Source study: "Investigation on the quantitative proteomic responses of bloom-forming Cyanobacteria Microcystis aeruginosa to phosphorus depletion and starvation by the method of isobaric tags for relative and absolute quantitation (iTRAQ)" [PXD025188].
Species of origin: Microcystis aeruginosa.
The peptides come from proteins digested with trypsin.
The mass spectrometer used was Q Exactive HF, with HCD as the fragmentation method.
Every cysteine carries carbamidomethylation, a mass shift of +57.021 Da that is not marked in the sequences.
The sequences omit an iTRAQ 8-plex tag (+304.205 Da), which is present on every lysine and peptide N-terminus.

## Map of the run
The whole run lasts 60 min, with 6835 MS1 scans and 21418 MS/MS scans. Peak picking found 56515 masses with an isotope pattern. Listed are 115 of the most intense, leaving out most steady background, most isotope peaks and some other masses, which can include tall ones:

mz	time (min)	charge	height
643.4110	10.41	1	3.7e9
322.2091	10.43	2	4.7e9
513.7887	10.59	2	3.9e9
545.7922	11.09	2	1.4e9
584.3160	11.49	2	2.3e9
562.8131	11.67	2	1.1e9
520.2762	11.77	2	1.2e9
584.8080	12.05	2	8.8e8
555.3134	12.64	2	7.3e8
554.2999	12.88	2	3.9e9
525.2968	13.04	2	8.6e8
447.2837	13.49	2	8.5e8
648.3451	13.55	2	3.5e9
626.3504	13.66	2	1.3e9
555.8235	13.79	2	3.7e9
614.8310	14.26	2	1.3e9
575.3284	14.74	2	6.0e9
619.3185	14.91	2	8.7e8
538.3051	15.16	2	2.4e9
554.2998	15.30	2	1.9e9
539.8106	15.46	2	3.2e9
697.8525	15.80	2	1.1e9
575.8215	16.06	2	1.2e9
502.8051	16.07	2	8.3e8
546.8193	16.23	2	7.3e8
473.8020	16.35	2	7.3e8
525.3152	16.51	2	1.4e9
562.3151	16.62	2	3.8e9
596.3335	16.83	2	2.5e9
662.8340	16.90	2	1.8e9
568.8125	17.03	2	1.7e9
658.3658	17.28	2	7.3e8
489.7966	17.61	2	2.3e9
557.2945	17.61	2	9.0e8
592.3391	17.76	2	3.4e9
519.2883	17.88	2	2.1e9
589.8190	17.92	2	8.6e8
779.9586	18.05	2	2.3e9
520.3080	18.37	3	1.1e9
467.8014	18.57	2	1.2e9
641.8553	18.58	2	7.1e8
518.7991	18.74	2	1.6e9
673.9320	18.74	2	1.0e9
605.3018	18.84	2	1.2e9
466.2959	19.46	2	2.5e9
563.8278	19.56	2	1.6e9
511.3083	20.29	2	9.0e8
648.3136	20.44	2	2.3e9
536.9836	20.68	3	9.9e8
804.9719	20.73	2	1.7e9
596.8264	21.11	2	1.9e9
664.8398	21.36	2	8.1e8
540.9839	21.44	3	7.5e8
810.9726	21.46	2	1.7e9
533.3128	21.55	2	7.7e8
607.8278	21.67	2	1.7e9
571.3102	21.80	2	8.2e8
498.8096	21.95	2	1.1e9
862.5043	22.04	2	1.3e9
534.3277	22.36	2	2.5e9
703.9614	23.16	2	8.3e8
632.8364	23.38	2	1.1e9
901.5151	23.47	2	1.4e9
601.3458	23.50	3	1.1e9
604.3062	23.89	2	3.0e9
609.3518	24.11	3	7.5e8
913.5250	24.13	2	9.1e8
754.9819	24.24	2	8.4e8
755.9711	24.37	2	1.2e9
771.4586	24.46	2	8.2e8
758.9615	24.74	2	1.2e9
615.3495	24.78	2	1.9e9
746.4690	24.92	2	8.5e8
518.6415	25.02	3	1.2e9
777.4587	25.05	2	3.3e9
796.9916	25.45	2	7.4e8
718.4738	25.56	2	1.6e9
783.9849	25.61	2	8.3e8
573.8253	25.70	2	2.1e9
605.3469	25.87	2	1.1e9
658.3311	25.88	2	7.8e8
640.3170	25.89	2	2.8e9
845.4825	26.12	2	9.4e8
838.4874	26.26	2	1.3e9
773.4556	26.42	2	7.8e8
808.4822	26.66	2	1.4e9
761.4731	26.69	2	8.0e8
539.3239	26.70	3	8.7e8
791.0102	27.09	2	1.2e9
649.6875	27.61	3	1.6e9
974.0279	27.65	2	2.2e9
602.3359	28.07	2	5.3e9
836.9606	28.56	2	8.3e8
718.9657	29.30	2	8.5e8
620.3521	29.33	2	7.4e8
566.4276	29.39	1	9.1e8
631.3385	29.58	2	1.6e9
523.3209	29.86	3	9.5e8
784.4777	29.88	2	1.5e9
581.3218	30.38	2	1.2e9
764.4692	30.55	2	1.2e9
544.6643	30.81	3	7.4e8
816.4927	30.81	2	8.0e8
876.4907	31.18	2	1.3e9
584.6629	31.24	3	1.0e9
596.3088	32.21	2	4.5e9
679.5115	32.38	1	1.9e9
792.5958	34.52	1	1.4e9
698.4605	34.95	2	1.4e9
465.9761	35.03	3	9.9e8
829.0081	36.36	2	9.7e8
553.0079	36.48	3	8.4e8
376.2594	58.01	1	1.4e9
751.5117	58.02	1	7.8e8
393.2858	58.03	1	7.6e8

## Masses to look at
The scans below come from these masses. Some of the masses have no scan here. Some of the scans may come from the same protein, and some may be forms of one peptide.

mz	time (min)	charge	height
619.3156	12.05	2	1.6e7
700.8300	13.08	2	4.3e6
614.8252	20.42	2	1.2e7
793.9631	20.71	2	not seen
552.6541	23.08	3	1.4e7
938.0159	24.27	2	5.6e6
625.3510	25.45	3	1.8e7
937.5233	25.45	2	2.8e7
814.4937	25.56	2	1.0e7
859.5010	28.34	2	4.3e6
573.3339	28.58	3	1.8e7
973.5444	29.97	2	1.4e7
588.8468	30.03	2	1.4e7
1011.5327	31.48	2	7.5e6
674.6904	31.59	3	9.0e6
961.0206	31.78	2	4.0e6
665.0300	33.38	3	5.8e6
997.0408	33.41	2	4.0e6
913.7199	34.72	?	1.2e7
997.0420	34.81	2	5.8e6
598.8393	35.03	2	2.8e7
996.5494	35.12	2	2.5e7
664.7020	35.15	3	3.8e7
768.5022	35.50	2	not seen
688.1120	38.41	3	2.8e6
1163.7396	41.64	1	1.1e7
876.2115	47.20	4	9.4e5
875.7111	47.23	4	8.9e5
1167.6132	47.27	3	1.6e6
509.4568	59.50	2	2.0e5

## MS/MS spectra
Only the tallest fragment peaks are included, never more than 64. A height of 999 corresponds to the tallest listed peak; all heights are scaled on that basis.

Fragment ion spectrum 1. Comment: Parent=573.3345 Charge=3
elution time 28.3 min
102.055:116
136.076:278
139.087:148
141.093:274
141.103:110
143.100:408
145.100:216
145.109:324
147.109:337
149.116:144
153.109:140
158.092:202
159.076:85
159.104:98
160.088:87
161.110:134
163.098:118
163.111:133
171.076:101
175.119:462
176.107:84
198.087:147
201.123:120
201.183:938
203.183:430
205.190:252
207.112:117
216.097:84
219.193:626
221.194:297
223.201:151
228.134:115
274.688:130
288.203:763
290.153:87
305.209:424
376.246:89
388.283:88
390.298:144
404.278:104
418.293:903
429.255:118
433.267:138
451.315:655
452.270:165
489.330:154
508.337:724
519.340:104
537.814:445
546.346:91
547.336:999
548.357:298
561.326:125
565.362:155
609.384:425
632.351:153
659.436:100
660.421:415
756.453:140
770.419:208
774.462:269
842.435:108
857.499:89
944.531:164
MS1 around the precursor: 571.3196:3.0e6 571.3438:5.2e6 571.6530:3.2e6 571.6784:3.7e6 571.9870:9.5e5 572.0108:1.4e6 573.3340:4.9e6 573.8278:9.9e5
Candidate: LELNTSFTGK, high, 99%
What each peak is: E immonium (102.055); intact tag (305.209); a1+ (390.298); b1+ (418.293); y1+ (451.315); y2+ (508.337); a2+ (519.340); b2+ (547.336); y3+ (609.384); b3+ (660.421); y4+ (756.453); b4+ (774.462); b5-H2O+ (857.499); y6+ (944.531)

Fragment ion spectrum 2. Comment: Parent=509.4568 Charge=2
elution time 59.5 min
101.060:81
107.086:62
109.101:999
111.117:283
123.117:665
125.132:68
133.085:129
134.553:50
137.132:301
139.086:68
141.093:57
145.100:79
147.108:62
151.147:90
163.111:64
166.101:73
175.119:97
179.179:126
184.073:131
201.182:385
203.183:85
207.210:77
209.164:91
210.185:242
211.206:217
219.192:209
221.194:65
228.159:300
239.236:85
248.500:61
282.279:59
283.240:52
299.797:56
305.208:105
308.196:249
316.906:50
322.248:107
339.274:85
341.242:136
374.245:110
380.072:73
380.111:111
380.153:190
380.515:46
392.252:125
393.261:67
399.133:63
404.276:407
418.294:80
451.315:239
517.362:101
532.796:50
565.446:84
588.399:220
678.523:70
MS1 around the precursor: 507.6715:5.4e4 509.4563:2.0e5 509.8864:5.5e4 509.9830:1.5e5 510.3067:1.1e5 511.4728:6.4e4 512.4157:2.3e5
Candidate: unidentified

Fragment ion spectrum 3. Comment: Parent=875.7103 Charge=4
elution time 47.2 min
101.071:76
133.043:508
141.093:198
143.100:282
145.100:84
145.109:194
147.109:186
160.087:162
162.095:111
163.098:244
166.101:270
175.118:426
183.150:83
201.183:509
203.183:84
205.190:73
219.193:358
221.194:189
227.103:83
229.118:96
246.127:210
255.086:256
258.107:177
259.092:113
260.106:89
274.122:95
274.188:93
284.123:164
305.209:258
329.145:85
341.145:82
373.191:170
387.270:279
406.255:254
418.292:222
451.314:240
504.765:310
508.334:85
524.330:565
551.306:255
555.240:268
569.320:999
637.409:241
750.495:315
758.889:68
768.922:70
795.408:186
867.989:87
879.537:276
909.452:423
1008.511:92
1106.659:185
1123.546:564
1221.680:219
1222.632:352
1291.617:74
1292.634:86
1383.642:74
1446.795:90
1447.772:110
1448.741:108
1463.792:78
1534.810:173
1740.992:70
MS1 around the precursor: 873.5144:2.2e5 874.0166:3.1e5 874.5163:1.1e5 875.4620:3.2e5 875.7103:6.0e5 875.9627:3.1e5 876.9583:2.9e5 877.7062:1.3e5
Candidate: TYPENVDVCLVEGAIANQDNLELIHLVR with an M+1 precursor, high, 99%
What each peak is: Q immonium (101.071); C(cam) immonium (133.043); y1+ (175.118); int(PE) (227.103); int(VE) (229.118); int(CL-CO) (246.127); int(EGA) (258.107); int(VC) (260.106); int(CL) (274.122); y2+ (274.188); intact tag (305.209); int(NVD) (329.145); int(PEN) (341.145); int(VCL) (373.191); y3+ (387.270); b1+ (406.255); y4+ (524.330); b2-H2O+ (551.306); int(PENVD) (555.240); b2+ (569.320); y5+ (637.409); y6+ (750.495); b4+ (795.408); y7+ (879.537); b5+ (909.452); b6+ (1008.511); y9+ (1106.659); b7+ (1123.546); y10+ (1221.680); b8+ (1222.632); y12-NH3+ (1446.795); y12+ (1463.792); y13+ (1534.810)

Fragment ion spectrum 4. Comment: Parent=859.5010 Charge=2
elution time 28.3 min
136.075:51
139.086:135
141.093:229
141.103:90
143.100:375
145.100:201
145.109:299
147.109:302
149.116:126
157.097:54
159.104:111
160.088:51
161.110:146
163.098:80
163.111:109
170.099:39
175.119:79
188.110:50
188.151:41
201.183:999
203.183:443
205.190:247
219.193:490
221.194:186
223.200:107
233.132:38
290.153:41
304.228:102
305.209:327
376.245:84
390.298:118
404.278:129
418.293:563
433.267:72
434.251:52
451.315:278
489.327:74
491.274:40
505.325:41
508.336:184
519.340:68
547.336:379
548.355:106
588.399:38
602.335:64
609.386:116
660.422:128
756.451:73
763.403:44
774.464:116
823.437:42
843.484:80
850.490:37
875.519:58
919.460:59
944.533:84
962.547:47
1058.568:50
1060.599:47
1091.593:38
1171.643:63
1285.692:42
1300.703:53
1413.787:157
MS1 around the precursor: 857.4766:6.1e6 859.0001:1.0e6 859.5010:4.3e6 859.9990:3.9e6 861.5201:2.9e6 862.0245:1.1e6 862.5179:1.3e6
The same neutral mass as scan 1, at another charge and at about the same time. Recurring here: scan 1's b2+, b3+, b4+, y1+, y2+, y3+, y4+ and y6+.
Candidate: LELNTSFTGK, high, 99%
What each peak is: intact tag (305.209); a1+ (390.298); b1+ (418.293); y1+ (451.315); y2+ (508.336); a2+ (519.340); b2+ (547.336); y3+ (609.386); b3+ (660.422); y4+ (756.451); b4+ (774.464); y5+ (843.484); prec-H2O++ (850.490); b5+ (875.519); y6+ (944.533); b6+ (962.547); y7+ (1058.568); b7-H2O+ (1091.593); y8+ (1171.643); y9+ (1300.703)

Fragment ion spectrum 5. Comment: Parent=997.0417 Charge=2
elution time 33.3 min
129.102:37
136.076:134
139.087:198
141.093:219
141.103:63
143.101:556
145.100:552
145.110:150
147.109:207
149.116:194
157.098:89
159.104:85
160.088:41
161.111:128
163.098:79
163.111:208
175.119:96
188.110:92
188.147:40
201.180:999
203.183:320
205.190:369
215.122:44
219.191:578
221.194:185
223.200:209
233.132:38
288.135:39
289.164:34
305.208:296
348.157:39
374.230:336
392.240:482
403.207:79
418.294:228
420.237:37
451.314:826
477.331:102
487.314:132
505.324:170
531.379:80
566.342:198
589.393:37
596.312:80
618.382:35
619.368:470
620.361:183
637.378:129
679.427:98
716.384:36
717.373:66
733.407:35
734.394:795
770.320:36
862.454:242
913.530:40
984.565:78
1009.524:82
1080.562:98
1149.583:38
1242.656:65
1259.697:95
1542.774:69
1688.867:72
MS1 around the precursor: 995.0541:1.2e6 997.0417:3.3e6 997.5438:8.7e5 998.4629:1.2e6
Candidate: SLNN[Deamidated]QFASFIDK, fairly high, 95%
What each peak is: b1+ (392.240); y1+ (451.314); a2+ (477.331); b2-H2O+ (487.314); b2+ (505.324); y2+ (566.342); b3+ (619.368); y3+ (679.427); b4-H2O+ (716.384); b4-NH3+ (717.373); b4+ (734.394); b5+ (862.454); y5+ (913.530); y6+ (984.565); b6+ (1009.524); b7+ (1080.562); b8-H2O+ (1149.583); y8-NH3+ (1242.656); y8+ (1259.697); b11+ (1542.774)

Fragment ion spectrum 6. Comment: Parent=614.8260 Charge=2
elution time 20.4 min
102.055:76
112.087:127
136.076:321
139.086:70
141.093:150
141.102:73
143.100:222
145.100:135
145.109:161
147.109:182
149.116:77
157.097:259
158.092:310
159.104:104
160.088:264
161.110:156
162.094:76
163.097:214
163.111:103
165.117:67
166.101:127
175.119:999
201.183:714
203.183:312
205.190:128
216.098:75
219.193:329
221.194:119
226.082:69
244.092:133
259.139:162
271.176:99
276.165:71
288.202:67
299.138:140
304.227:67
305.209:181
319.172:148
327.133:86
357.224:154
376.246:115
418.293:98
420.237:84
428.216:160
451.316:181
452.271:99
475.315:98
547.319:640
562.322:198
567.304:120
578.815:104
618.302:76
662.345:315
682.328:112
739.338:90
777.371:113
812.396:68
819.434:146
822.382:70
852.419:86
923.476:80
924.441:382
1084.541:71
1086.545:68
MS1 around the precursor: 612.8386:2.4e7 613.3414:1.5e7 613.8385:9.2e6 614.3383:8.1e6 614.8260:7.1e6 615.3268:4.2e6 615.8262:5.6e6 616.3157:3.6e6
Candidate: FDDGTITR, medium, 75%
What each peak is: R-NH3 immonium (112.087); y1-NH3+ (158.092); y1+ (175.119); y2-NH3+ (259.139); y2+ (276.165); intact tag (305.209); y5+ (547.319); b2+ (567.304); y6+ (662.345); b3+ (682.328); y7+ (777.371); b5-H2O+ (822.382)

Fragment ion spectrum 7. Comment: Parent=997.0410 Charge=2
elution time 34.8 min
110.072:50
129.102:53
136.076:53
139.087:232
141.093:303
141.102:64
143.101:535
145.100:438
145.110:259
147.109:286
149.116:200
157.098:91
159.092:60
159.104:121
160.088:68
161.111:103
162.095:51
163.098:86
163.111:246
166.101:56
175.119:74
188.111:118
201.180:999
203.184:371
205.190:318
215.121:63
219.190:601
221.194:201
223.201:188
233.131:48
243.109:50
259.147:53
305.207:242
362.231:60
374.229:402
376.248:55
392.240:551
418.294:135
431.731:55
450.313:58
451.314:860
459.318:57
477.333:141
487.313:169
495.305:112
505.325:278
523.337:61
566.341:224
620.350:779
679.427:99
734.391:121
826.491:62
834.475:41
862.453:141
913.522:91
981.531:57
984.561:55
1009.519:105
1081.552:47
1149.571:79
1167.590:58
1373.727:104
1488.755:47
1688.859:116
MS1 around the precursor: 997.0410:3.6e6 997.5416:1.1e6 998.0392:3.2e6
The same precursor as scan 5. A modification may sit on another residue here, which would move the fragments between the two sites. Recurring here: scan 5's b4+, b5+, b6+, y1+, y2+, y3+, y5+ and y6+.
Candidate: SLN[Deamidated]NQFASFIDK, high, 99%
What each peak is: b1+ (392.240); y1+ (451.314); a2+ (477.333); b2-H2O+ (487.313); b2+ (505.325); y2+ (566.341); b3+ (620.350); y3+ (679.427); b4+ (734.391); y4+ (826.491); b5+ (862.453); y5+ (913.522); y6+ (984.561); b6+ (1009.519); b8-H2O+ (1149.571); b8+ (1167.590); y9+ (1373.727); y10+ (1488.755)

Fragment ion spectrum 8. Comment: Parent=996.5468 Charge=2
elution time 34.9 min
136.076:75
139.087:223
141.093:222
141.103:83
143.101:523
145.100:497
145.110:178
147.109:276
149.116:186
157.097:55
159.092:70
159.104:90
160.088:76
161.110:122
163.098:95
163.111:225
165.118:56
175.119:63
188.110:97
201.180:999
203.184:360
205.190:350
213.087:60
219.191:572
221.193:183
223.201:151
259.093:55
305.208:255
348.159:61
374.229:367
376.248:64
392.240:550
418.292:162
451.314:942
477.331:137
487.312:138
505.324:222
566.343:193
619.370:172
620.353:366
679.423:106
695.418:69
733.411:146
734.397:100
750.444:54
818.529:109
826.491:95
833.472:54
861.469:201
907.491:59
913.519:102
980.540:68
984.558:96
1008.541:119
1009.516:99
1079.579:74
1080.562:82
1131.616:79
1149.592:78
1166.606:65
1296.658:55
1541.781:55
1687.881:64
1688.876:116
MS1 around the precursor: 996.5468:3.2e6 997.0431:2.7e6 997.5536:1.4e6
Compared with scan 7, the neutral mass is about 0.99 Da lighter. Shared peaks include scan 7's b1+, b2+, y1+, y2+, y3+, y4+, y5+ and y6+. Shifted by that mass: scan 7's b3+ to 619.370, b4+ to 733.411, b5+ to 861.469, b6+ to 1008.541, b8+ to 1166.606.
Candidate: SLNNQFASFIDK, high, 99%
What each peak is: intact tag (305.208); b1+ (392.240); y1+ (451.314); a2+ (477.331); b2-H2O+ (487.312); b2+ (505.324); y2+ (566.343); b3+ (619.370); y3+ (679.423); b4+ (733.411); y4+ (826.491); a5+ (833.472); b5+ (861.469); y5+ (913.519); a6+ (980.540); y6+ (984.558); b6+ (1008.541); b7+ (1079.579); y7+ (1131.616); b8-NH3+ (1149.592); b8+ (1166.606); b9-NH3+ (1296.658); b11+ (1541.781)

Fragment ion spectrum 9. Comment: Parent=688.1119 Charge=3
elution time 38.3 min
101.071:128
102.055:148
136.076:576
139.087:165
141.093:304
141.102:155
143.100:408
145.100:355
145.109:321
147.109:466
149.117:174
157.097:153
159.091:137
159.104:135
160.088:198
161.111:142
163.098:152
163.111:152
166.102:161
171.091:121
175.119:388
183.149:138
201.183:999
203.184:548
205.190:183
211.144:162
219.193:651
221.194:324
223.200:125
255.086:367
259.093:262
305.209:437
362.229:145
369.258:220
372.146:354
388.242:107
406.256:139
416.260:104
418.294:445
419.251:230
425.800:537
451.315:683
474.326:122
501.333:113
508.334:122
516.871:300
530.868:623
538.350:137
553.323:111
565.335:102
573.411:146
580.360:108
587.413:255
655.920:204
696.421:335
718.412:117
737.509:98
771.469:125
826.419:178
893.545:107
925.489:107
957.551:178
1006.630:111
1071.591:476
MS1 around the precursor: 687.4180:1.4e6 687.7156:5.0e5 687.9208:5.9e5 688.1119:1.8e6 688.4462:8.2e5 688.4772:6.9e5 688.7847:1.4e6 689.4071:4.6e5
Candidate: unidentified

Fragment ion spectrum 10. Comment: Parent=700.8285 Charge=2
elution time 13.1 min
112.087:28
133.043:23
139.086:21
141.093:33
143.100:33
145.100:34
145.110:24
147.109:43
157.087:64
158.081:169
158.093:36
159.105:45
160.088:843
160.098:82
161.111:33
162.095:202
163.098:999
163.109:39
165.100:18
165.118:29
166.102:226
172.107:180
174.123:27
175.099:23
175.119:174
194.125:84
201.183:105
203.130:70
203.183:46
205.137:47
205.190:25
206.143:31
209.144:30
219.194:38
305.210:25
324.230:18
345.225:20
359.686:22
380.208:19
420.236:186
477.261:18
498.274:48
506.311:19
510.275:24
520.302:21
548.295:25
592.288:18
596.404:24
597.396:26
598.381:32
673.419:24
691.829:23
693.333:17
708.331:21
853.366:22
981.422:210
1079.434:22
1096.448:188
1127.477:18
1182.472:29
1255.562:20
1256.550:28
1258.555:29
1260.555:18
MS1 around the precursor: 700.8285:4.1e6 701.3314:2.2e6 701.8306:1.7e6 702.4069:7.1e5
Candidate: N[Deamidated]GACTSCAVR, high, 99%
What each peak is: R-NH3 immonium (112.087); C(cam) immonium (133.043); y1-NH3+ (158.093); y1+ (175.119); intact tag (305.210); y3+ (345.225); b1+ (420.236); b2+ (477.261); a3+ (520.302); b3+ (548.295); y5+ (592.288); prec-H2O++ (691.829); y6+ (693.333); b4+ (708.331); y7+ (853.366); y9+ (981.422); b8+ (1127.477)

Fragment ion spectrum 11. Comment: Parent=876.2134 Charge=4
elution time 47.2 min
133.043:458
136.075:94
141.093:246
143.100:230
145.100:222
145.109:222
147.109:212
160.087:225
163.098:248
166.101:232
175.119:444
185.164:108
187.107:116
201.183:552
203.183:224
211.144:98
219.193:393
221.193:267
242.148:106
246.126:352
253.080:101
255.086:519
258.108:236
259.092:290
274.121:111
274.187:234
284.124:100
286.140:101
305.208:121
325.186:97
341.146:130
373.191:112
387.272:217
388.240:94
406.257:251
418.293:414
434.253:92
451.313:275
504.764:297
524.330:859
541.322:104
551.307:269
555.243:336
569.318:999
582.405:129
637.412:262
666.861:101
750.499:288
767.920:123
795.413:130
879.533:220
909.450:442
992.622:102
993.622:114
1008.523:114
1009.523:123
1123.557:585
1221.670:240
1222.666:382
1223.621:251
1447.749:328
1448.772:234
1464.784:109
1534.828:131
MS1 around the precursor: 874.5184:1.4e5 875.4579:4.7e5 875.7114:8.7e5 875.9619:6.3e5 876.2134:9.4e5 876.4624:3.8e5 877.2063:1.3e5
Candidate: TYPENVDVCLVEGAIANQDNLELIHLVR with an M+3 precursor, high, 98%
What each peak is: C(cam) immonium (133.043); Y immonium (136.075); y1+ (175.119); int(GAI) (242.148); int(EGA) (258.108); y2+ (274.187); int(VEG) (286.140); int(PEN) (341.146); int(VCL) (373.191); y3+ (387.272); b1+ (406.257); y4+ (524.330); a2+ (541.322); b2-H2O+ (551.307); int(PENVD) (555.243); b2+ (569.318); y5+ (637.412); y11-NH3++ (666.861); y6+ (750.499); y13++ (767.920); b4+ (795.413); y7+ (879.533); b5+ (909.450); y8+ (992.622); y8+ 13C (993.622); b6+ (1008.523); b6+ 13C (1009.523); b7+ (1123.557); y13+ (1534.828)

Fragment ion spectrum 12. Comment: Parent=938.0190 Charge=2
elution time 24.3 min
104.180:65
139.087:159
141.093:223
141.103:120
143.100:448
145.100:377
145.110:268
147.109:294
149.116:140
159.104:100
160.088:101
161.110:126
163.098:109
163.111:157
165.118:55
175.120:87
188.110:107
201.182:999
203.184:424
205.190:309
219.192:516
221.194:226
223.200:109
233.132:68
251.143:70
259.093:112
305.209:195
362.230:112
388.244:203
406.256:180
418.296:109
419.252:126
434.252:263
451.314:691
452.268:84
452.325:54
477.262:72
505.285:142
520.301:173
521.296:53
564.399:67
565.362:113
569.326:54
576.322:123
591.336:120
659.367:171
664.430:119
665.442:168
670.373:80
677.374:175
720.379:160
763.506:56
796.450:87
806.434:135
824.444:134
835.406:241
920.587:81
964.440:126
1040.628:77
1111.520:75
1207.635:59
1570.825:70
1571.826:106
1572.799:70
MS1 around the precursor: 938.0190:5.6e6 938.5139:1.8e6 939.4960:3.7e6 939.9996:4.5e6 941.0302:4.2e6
Candidate: TNAEN[Deamidated]EFVTIK, high, 99%
What each peak is: intact tag (305.209); b1+ (406.256); y1+ (451.314); b2+ (520.301); y2+ (564.399); y7-H2O++ (569.326); b3+ (591.336); y3+ (665.442); b4+ (720.379); b5+ (835.406); b6+ (964.440); y6+ (1040.628); b7+ (1111.520)

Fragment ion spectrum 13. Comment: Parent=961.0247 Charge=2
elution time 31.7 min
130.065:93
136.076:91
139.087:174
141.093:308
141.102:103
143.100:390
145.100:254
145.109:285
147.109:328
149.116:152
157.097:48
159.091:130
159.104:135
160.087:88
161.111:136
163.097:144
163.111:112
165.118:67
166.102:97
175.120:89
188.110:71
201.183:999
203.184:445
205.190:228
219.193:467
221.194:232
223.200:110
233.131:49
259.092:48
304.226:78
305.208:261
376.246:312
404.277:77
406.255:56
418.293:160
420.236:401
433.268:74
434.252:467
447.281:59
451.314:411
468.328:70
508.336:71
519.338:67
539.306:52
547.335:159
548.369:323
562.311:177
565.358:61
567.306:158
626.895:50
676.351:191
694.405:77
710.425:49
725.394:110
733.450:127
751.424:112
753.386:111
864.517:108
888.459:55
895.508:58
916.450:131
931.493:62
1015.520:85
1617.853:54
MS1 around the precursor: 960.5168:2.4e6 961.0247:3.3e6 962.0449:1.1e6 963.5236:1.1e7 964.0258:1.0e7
Candidate: DFWYVATPANK with an M+1 precursor, high, 99%
What each peak is: Y immonium (136.076); W immonium (159.091); b1+ (420.236); y1+ (451.314); a2+ (539.306); y2+ (565.358); b2+ (567.306); a3+ (725.394); y4+ (733.450); b3+ (753.386); a4+ (888.459); b4+ (916.450); b5+ (1015.520)

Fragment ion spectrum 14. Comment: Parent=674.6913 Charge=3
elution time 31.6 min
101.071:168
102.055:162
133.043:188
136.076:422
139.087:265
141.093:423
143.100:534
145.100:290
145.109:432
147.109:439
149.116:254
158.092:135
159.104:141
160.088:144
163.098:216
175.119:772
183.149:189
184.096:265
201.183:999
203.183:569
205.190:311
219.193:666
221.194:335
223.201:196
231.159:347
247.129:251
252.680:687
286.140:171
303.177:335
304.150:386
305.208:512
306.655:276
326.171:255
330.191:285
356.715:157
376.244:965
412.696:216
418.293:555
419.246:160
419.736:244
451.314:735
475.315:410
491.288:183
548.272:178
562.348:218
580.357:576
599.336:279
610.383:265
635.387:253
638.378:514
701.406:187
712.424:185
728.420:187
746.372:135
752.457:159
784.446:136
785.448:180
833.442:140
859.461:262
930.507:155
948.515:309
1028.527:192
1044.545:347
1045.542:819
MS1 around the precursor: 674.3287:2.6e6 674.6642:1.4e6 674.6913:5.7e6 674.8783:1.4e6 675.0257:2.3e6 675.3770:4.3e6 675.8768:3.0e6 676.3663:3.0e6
Candidate: LGYFQDEDGIEK, high, 99%
What each peak is: Q immonium (101.071); E immonium (102.055); Y immonium (136.076); intact tag (305.208); b1+ (418.293); y1+ (451.314); b2+ (475.315); y2-H2O+ (562.348); y2+ (580.357); a3+ (610.383); b3+ (638.378); b4+ (785.448); b6+ (1028.527)

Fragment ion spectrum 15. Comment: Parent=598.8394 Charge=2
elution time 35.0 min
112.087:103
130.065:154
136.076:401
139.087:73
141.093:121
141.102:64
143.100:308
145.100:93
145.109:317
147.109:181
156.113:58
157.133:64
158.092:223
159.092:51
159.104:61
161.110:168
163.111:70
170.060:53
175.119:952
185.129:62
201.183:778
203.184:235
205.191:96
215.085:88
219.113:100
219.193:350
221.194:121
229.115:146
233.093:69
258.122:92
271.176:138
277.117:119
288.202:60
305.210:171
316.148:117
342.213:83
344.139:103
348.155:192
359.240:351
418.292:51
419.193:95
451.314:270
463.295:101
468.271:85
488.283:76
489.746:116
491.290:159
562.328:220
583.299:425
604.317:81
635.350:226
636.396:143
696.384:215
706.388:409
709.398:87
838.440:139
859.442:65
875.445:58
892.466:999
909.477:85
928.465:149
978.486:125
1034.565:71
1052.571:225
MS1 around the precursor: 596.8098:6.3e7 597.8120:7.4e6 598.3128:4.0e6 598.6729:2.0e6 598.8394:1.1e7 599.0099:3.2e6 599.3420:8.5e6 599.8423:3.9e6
Candidate: WAFEALR, high, 99%
What each peak is: R-NH3 immonium (112.087); y1-NH3+ (158.092); W immonium (159.092); y1+ (175.119); y2-NH3+ (271.176); y2+ (288.202); y3-NH3+ (342.213); int(AFE) (348.155); y3+ (359.240); int(AFEA) (419.193); a1+ (463.295); y4+ (488.283); b1+ (491.290); b2+ (562.328); y5+ (635.350); y6+ (706.388); b3+ (709.398); b4+ (838.440); b5+ (909.477)

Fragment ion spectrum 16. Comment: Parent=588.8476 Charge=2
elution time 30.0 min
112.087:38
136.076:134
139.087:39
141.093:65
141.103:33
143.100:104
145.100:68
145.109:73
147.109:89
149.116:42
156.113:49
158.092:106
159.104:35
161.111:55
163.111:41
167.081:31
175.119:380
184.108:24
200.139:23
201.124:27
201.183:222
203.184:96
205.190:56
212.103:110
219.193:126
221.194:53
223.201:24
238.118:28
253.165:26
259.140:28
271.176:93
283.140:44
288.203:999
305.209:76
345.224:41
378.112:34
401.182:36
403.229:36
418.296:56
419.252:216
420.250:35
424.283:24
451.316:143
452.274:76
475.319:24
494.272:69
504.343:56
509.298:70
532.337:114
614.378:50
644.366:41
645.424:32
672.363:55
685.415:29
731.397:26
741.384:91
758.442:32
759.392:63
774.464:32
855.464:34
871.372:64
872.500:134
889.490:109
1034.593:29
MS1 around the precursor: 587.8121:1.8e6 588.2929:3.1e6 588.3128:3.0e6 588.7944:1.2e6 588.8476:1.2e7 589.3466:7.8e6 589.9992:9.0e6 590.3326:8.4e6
Candidate: NLLEDLR, high, 98%
What each peak is: R-NH3 immonium (112.087); y1-NH3+ (158.092); y1+ (175.119); y2-NH3+ (271.176); y2+ (288.203); y3+ (403.229); b1+ (419.252); a2+ (504.343); b2+ (532.337); b3+ (645.424); y6+ (758.442); b4+ (774.464); b5+ (889.490)

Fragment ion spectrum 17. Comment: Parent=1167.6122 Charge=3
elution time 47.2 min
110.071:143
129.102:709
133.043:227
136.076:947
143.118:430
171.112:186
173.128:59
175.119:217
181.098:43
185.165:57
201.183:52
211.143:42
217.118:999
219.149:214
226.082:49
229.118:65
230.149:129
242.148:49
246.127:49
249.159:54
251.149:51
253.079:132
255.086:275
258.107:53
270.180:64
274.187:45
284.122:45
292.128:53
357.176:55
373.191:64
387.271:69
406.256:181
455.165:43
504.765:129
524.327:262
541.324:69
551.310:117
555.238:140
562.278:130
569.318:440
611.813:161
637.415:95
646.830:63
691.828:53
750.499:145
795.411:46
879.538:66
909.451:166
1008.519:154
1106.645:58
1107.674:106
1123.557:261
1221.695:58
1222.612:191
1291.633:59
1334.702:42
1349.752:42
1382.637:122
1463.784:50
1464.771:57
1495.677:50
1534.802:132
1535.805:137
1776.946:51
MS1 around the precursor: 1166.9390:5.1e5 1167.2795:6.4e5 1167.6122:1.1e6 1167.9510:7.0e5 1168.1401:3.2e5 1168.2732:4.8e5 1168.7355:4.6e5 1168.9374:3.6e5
Candidate: TYPENVDVCLVEGAIAN[Deamidated]QDNLELIHLVR with an M+1 precursor, low, 60% or TYPENVDVCLVEGAIANQDNLELIHLVR with an M+2 precursor, very low, 30%
The 1 Da shift has two readings: isotope or deamidation.
What each peak is for the first candidate: H immonium (110.071); C(cam) immonium (133.043); Y immonium (136.076); y1+ (175.119); int(VE) (229.118); int(GAI) (242.148); int(IH) (251.149); int(EGA) (258.107); y2+ (274.187); int(NLE) (357.176); y3+ (387.271); b1+ (406.256); y4+ (524.327); a2+ (541.324); b2-H2O+ (551.310); int(PENVD) (555.238); b2+ (569.318); y5+ (637.415); y6+ (750.499); b4+ (795.411); y7+ (879.538); b5+ (909.451); b6+ (1008.519); y9+ (1106.645); b7+ (1123.557); y10+ (1221.695); b8+ (1222.612); y11+ (1349.752); b9+ (1382.637); y12+ (1464.771); y13+ (1535.805); y16+ (1776.946)

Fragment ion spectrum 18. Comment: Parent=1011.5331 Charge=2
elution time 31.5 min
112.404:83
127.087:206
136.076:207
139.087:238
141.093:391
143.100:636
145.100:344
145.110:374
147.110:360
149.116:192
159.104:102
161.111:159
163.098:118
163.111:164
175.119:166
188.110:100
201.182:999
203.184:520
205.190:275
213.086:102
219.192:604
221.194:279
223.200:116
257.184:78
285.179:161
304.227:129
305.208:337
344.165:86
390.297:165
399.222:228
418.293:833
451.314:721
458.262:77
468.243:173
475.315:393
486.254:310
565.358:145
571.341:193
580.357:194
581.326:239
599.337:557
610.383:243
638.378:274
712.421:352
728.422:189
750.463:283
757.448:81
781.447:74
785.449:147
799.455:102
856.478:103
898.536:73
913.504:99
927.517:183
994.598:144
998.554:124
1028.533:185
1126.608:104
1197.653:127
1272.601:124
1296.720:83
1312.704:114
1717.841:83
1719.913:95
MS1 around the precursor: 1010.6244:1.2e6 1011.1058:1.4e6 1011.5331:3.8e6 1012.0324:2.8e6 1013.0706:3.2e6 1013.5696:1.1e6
The same neutral mass as scan 14, in a different charge state and at about the same time. The peaks in common include scan 14's b1+, b2+, b3+, b4+, b6+, y1+ and y2+.
Candidate: LGYFQDEDGIEK, high, 99%
What each peak is: Y immonium (136.076); a1+ (390.297); b1+ (418.293); y1+ (451.314); b2+ (475.315); y2+ (580.357); a3+ (610.383); b3+ (638.378); y4+ (750.463); a4+ (757.448); b4+ (785.449); b5+ (913.504); b6+ (1028.533); b8+ (1272.601)

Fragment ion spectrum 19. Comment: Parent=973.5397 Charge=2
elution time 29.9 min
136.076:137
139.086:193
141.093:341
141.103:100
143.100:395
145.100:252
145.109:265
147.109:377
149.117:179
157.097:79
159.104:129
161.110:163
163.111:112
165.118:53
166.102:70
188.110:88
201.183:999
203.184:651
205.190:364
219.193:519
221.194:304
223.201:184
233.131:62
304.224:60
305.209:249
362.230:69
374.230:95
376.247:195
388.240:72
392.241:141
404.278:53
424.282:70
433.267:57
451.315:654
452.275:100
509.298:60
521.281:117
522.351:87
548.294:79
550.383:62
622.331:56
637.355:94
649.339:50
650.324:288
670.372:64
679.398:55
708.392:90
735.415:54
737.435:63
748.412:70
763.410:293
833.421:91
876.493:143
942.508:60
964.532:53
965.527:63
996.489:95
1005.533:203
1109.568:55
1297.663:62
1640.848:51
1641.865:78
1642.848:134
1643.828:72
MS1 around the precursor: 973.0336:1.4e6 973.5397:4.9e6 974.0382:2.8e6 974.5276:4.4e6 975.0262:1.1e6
Candidate: FGQALSDSDGIVK with an M+1 precursor, medium, 70%
What each peak is: intact tag (305.209); a1+ (424.282); y1+ (451.315); b1+ (452.275); b2+ (509.298); y2+ (550.383); b3+ (637.355); b4+ (708.392); prec-NH3++ (964.532)

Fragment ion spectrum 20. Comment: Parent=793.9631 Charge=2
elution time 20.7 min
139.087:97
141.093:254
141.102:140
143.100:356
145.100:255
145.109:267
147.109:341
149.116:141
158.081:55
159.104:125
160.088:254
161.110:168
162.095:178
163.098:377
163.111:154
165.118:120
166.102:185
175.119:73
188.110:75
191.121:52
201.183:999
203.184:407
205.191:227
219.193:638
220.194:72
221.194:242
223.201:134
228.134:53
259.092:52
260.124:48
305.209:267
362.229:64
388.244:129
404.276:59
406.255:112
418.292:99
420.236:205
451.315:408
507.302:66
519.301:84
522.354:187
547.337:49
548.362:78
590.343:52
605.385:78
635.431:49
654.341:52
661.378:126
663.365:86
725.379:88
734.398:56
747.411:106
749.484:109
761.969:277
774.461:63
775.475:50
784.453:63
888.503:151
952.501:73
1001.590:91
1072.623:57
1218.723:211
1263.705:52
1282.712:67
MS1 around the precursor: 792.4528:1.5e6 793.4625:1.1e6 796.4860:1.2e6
Candidate: TTM[Oxidation]AINIAK, fairly high, 90%
What each peak is: intact tag (305.209); b1+ (406.255); y1+ (451.315); b2+ (507.302); y2+ (522.354); b3-CH4SO+ (590.343); y3+ (635.431); b3+ (654.341); b4-CH4SO+ (661.378); b4+ (725.379); y4+ (749.484); prec-CH4SO++ (761.969); b5-CH4SO+ (774.461); b6-CH4SO+ (888.503); b6+ (952.501); b7-CH4SO+ (1001.590); b8-CH4SO+ (1072.623)

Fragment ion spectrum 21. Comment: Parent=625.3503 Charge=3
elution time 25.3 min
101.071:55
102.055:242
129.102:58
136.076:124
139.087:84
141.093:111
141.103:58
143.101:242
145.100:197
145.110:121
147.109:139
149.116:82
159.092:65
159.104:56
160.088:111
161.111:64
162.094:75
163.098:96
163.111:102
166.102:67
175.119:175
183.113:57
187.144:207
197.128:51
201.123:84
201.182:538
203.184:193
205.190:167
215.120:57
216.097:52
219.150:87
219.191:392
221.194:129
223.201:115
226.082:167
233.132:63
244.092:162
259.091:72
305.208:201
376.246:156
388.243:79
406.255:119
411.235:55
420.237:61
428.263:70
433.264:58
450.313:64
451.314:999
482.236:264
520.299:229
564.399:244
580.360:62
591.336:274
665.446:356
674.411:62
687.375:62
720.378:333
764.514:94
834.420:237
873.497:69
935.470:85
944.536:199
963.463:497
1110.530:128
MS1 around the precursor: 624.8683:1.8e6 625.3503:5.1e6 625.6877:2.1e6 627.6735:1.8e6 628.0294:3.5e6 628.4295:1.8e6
Compared with scan 12, the neutral mass is about 0.99 Da lighter. The peaks in common include scan 12's b1+, b2+, b3+, b4+, y1+, y2+ and y3+. Moved by the same mass: scan 12's b5+ to 834.420, b6+ to 963.463, b7+ to 1110.530.
Candidate: TNAENEFVTIK, high, 99%
What each peak is: E immonium (102.055); intact tag (305.208); b1+ (406.255); y1+ (451.314); b2+ (520.299); y2+ (564.399); b3+ (591.336); y3+ (665.446); b4+ (720.378); y4+ (764.514); b5+ (834.420); a6+ (935.470); b6+ (963.463); b7+ (1110.530)

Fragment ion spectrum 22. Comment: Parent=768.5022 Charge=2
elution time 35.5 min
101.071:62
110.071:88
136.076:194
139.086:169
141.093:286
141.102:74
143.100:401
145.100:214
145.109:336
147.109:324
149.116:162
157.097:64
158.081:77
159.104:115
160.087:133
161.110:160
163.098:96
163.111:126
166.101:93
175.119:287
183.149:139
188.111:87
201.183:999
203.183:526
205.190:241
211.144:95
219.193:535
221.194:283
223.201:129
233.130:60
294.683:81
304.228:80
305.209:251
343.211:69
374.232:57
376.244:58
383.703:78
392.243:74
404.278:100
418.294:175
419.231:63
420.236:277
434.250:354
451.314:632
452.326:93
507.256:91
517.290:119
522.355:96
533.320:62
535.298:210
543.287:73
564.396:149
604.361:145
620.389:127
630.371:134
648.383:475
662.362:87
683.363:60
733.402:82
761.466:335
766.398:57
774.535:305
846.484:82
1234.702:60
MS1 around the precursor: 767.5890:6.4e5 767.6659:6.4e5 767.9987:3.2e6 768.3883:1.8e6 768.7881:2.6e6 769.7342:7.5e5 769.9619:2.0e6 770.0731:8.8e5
Candidate: ETLIPILK with an M+1 precursor, high, 99%
What each peak is: intact tag (305.209); b1+ (434.250); y1+ (451.314); b2-H2O+ (517.290); b2+ (535.298); y2+ (564.396); a3+ (620.389); b3-H2O+ (630.371); b3+ (648.383); b4+ (761.466); y4+ (774.535)

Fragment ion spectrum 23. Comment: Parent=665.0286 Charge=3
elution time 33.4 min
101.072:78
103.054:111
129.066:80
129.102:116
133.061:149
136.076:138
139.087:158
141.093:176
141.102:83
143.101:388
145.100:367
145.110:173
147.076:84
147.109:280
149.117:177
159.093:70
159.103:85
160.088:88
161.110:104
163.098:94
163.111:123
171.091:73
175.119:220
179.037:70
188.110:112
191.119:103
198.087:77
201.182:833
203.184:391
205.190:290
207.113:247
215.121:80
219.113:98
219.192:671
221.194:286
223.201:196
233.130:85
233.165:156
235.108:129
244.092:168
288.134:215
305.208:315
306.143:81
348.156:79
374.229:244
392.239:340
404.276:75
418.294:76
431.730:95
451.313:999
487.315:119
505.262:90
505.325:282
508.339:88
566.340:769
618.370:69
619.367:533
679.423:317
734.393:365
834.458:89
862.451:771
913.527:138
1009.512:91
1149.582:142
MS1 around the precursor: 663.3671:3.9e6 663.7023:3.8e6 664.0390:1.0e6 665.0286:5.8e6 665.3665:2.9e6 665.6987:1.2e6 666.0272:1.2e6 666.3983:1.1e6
The same neutral mass as scan 7, at another charge. A modification may sit on another residue here, which would move the fragments between the two sites. Recurring here: scan 7's b2+, b4+, b5+, b6+, y1+, y2+, y3+ and y5+.
Candidate: SLNN[Deamidated]QFASFIDK, high, 98%
What each peak is: Q immonium (101.072); int(FAS-H2O) (288.134); intact tag (305.208); int(FAS) (306.143); b1+ (392.239); y1+ (451.313); b2-H2O+ (487.315); b2+ (505.325); y2+ (566.340); b3+ (619.367); y3+ (679.423); b4+ (734.393); a5+ (834.458); b5+ (862.451); y5+ (913.527); b6+ (1009.512); b8-H2O+ (1149.582)

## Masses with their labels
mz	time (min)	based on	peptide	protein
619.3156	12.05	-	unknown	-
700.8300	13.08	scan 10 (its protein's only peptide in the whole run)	N[Deamidated]GACTSCAVR	fdx (rests on one peptide)
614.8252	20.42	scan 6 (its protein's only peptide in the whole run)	FDDGTITR (uncertain)	mcnB, if the peptide is right (rests on one peptide)
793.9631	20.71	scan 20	TTM[Oxidation]AINIAK	non-specific protein-tyrosine kinase (B0JLU2)
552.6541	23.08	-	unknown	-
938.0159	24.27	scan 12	TNAEN[Deamidated]EFVTIK	KRT1 of Homo sapiens (or a close relative), a contaminant
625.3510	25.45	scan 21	TNAENEFVTIK	KRT1 of Homo sapiens (or a close relative), a contaminant
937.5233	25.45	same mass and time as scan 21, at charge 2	TNAENEFVTIK	KRT1 of Homo sapiens (or a close relative), a contaminant
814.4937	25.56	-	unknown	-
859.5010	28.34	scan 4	LELNTSFTGK	Porin type major outer membrane protein (B0JRS3)
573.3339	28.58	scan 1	LELNTSFTGK	Porin type major outer membrane protein (B0JRS3)
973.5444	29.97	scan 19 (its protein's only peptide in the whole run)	FGQALSDSDGIVK with an M+1 precursor (uncertain)	FAD linked oxidase-like protein (B0JKP0), if the peptide is right (rests on one peptide)
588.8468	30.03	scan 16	NLLEDLR	non-specific protein-tyrosine kinase (B0JLU2)
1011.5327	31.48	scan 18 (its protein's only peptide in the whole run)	LGYFQDEDGIEK	pilM (rests on one peptide)
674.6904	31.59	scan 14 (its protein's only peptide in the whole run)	LGYFQDEDGIEK	pilM (rests on one peptide)
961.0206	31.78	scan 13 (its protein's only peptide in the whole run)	DFWYVATPANK with an M+1 precursor	Rieske 2Fe-2S family protein (B0JUS8) (rests on one peptide)
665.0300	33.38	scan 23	SLNN[Deamidated]QFASFIDK	KRT1 of Homo sapiens (or a close relative), a contaminant
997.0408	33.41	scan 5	SLNN[Deamidated]QFASFIDK	KRT1 of Homo sapiens (or a close relative), a contaminant
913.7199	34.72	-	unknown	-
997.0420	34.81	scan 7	SLN[Deamidated]NQFASFIDK	KRT1 of Homo sapiens (or a close relative), a contaminant
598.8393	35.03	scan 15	WAFEALR	Porin type major outer membrane protein (B0JRS3)
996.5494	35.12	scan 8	SLNNQFASFIDK	KRT1 of Homo sapiens (or a close relative), a contaminant
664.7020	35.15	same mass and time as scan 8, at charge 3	SLNNQFASFIDK	KRT1 of Homo sapiens (or a close relative), a contaminant
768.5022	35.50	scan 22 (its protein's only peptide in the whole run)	ETLIPILK with an M+1 precursor	hoxY (rests on one peptide)
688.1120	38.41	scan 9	unknown	-
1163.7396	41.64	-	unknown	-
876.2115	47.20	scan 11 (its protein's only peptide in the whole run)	TYPENVDVCLVEGAIANQDNLELIHLVR with an M+3 precursor	hoxY (rests on one peptide)
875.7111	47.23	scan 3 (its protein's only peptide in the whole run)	TYPENVDVCLVEGAIANQDNLELIHLVR with an M+1 precursor	hoxY (rests on one peptide)
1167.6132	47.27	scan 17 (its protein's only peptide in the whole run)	TYPENVDVCLVEGAIAN[Deamidated]QDNLELIHLVR with an M+1 precursor (uncertain)	hoxY (rests on one peptide)
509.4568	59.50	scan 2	unknown	-

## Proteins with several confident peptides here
- Scans 1, 4 and 15: 2 peptides of Porin type major outer membrane protein (MAE_10010, B0JRS3). These scans cover residues 50-56 and 186-195 of its 520 residues.
- Scans 3, 11, 17 and 22: 2 peptides of Hydrogenase subunit of the bidirectional hydrogenase (hoxY, B0JIQ8). These scans cover residues 48-75 and 160-167 of its 182 residues.
- Scans 5, 7, 8, 12, 21 and 23: 2 peptides of Keratin, type II cytoskeletal 1 (KRT1, P04264, Homo sapiens), a common contaminant. These scans cover residues 186-197 and 278-288 of its 644 residues.
- Scans 16 and 20: 2 peptides of non-specific protein-tyrosine kinase (MAE_32940, B0JLU2). These scans cover residues 592-600 and 732-738 of its 769 residues.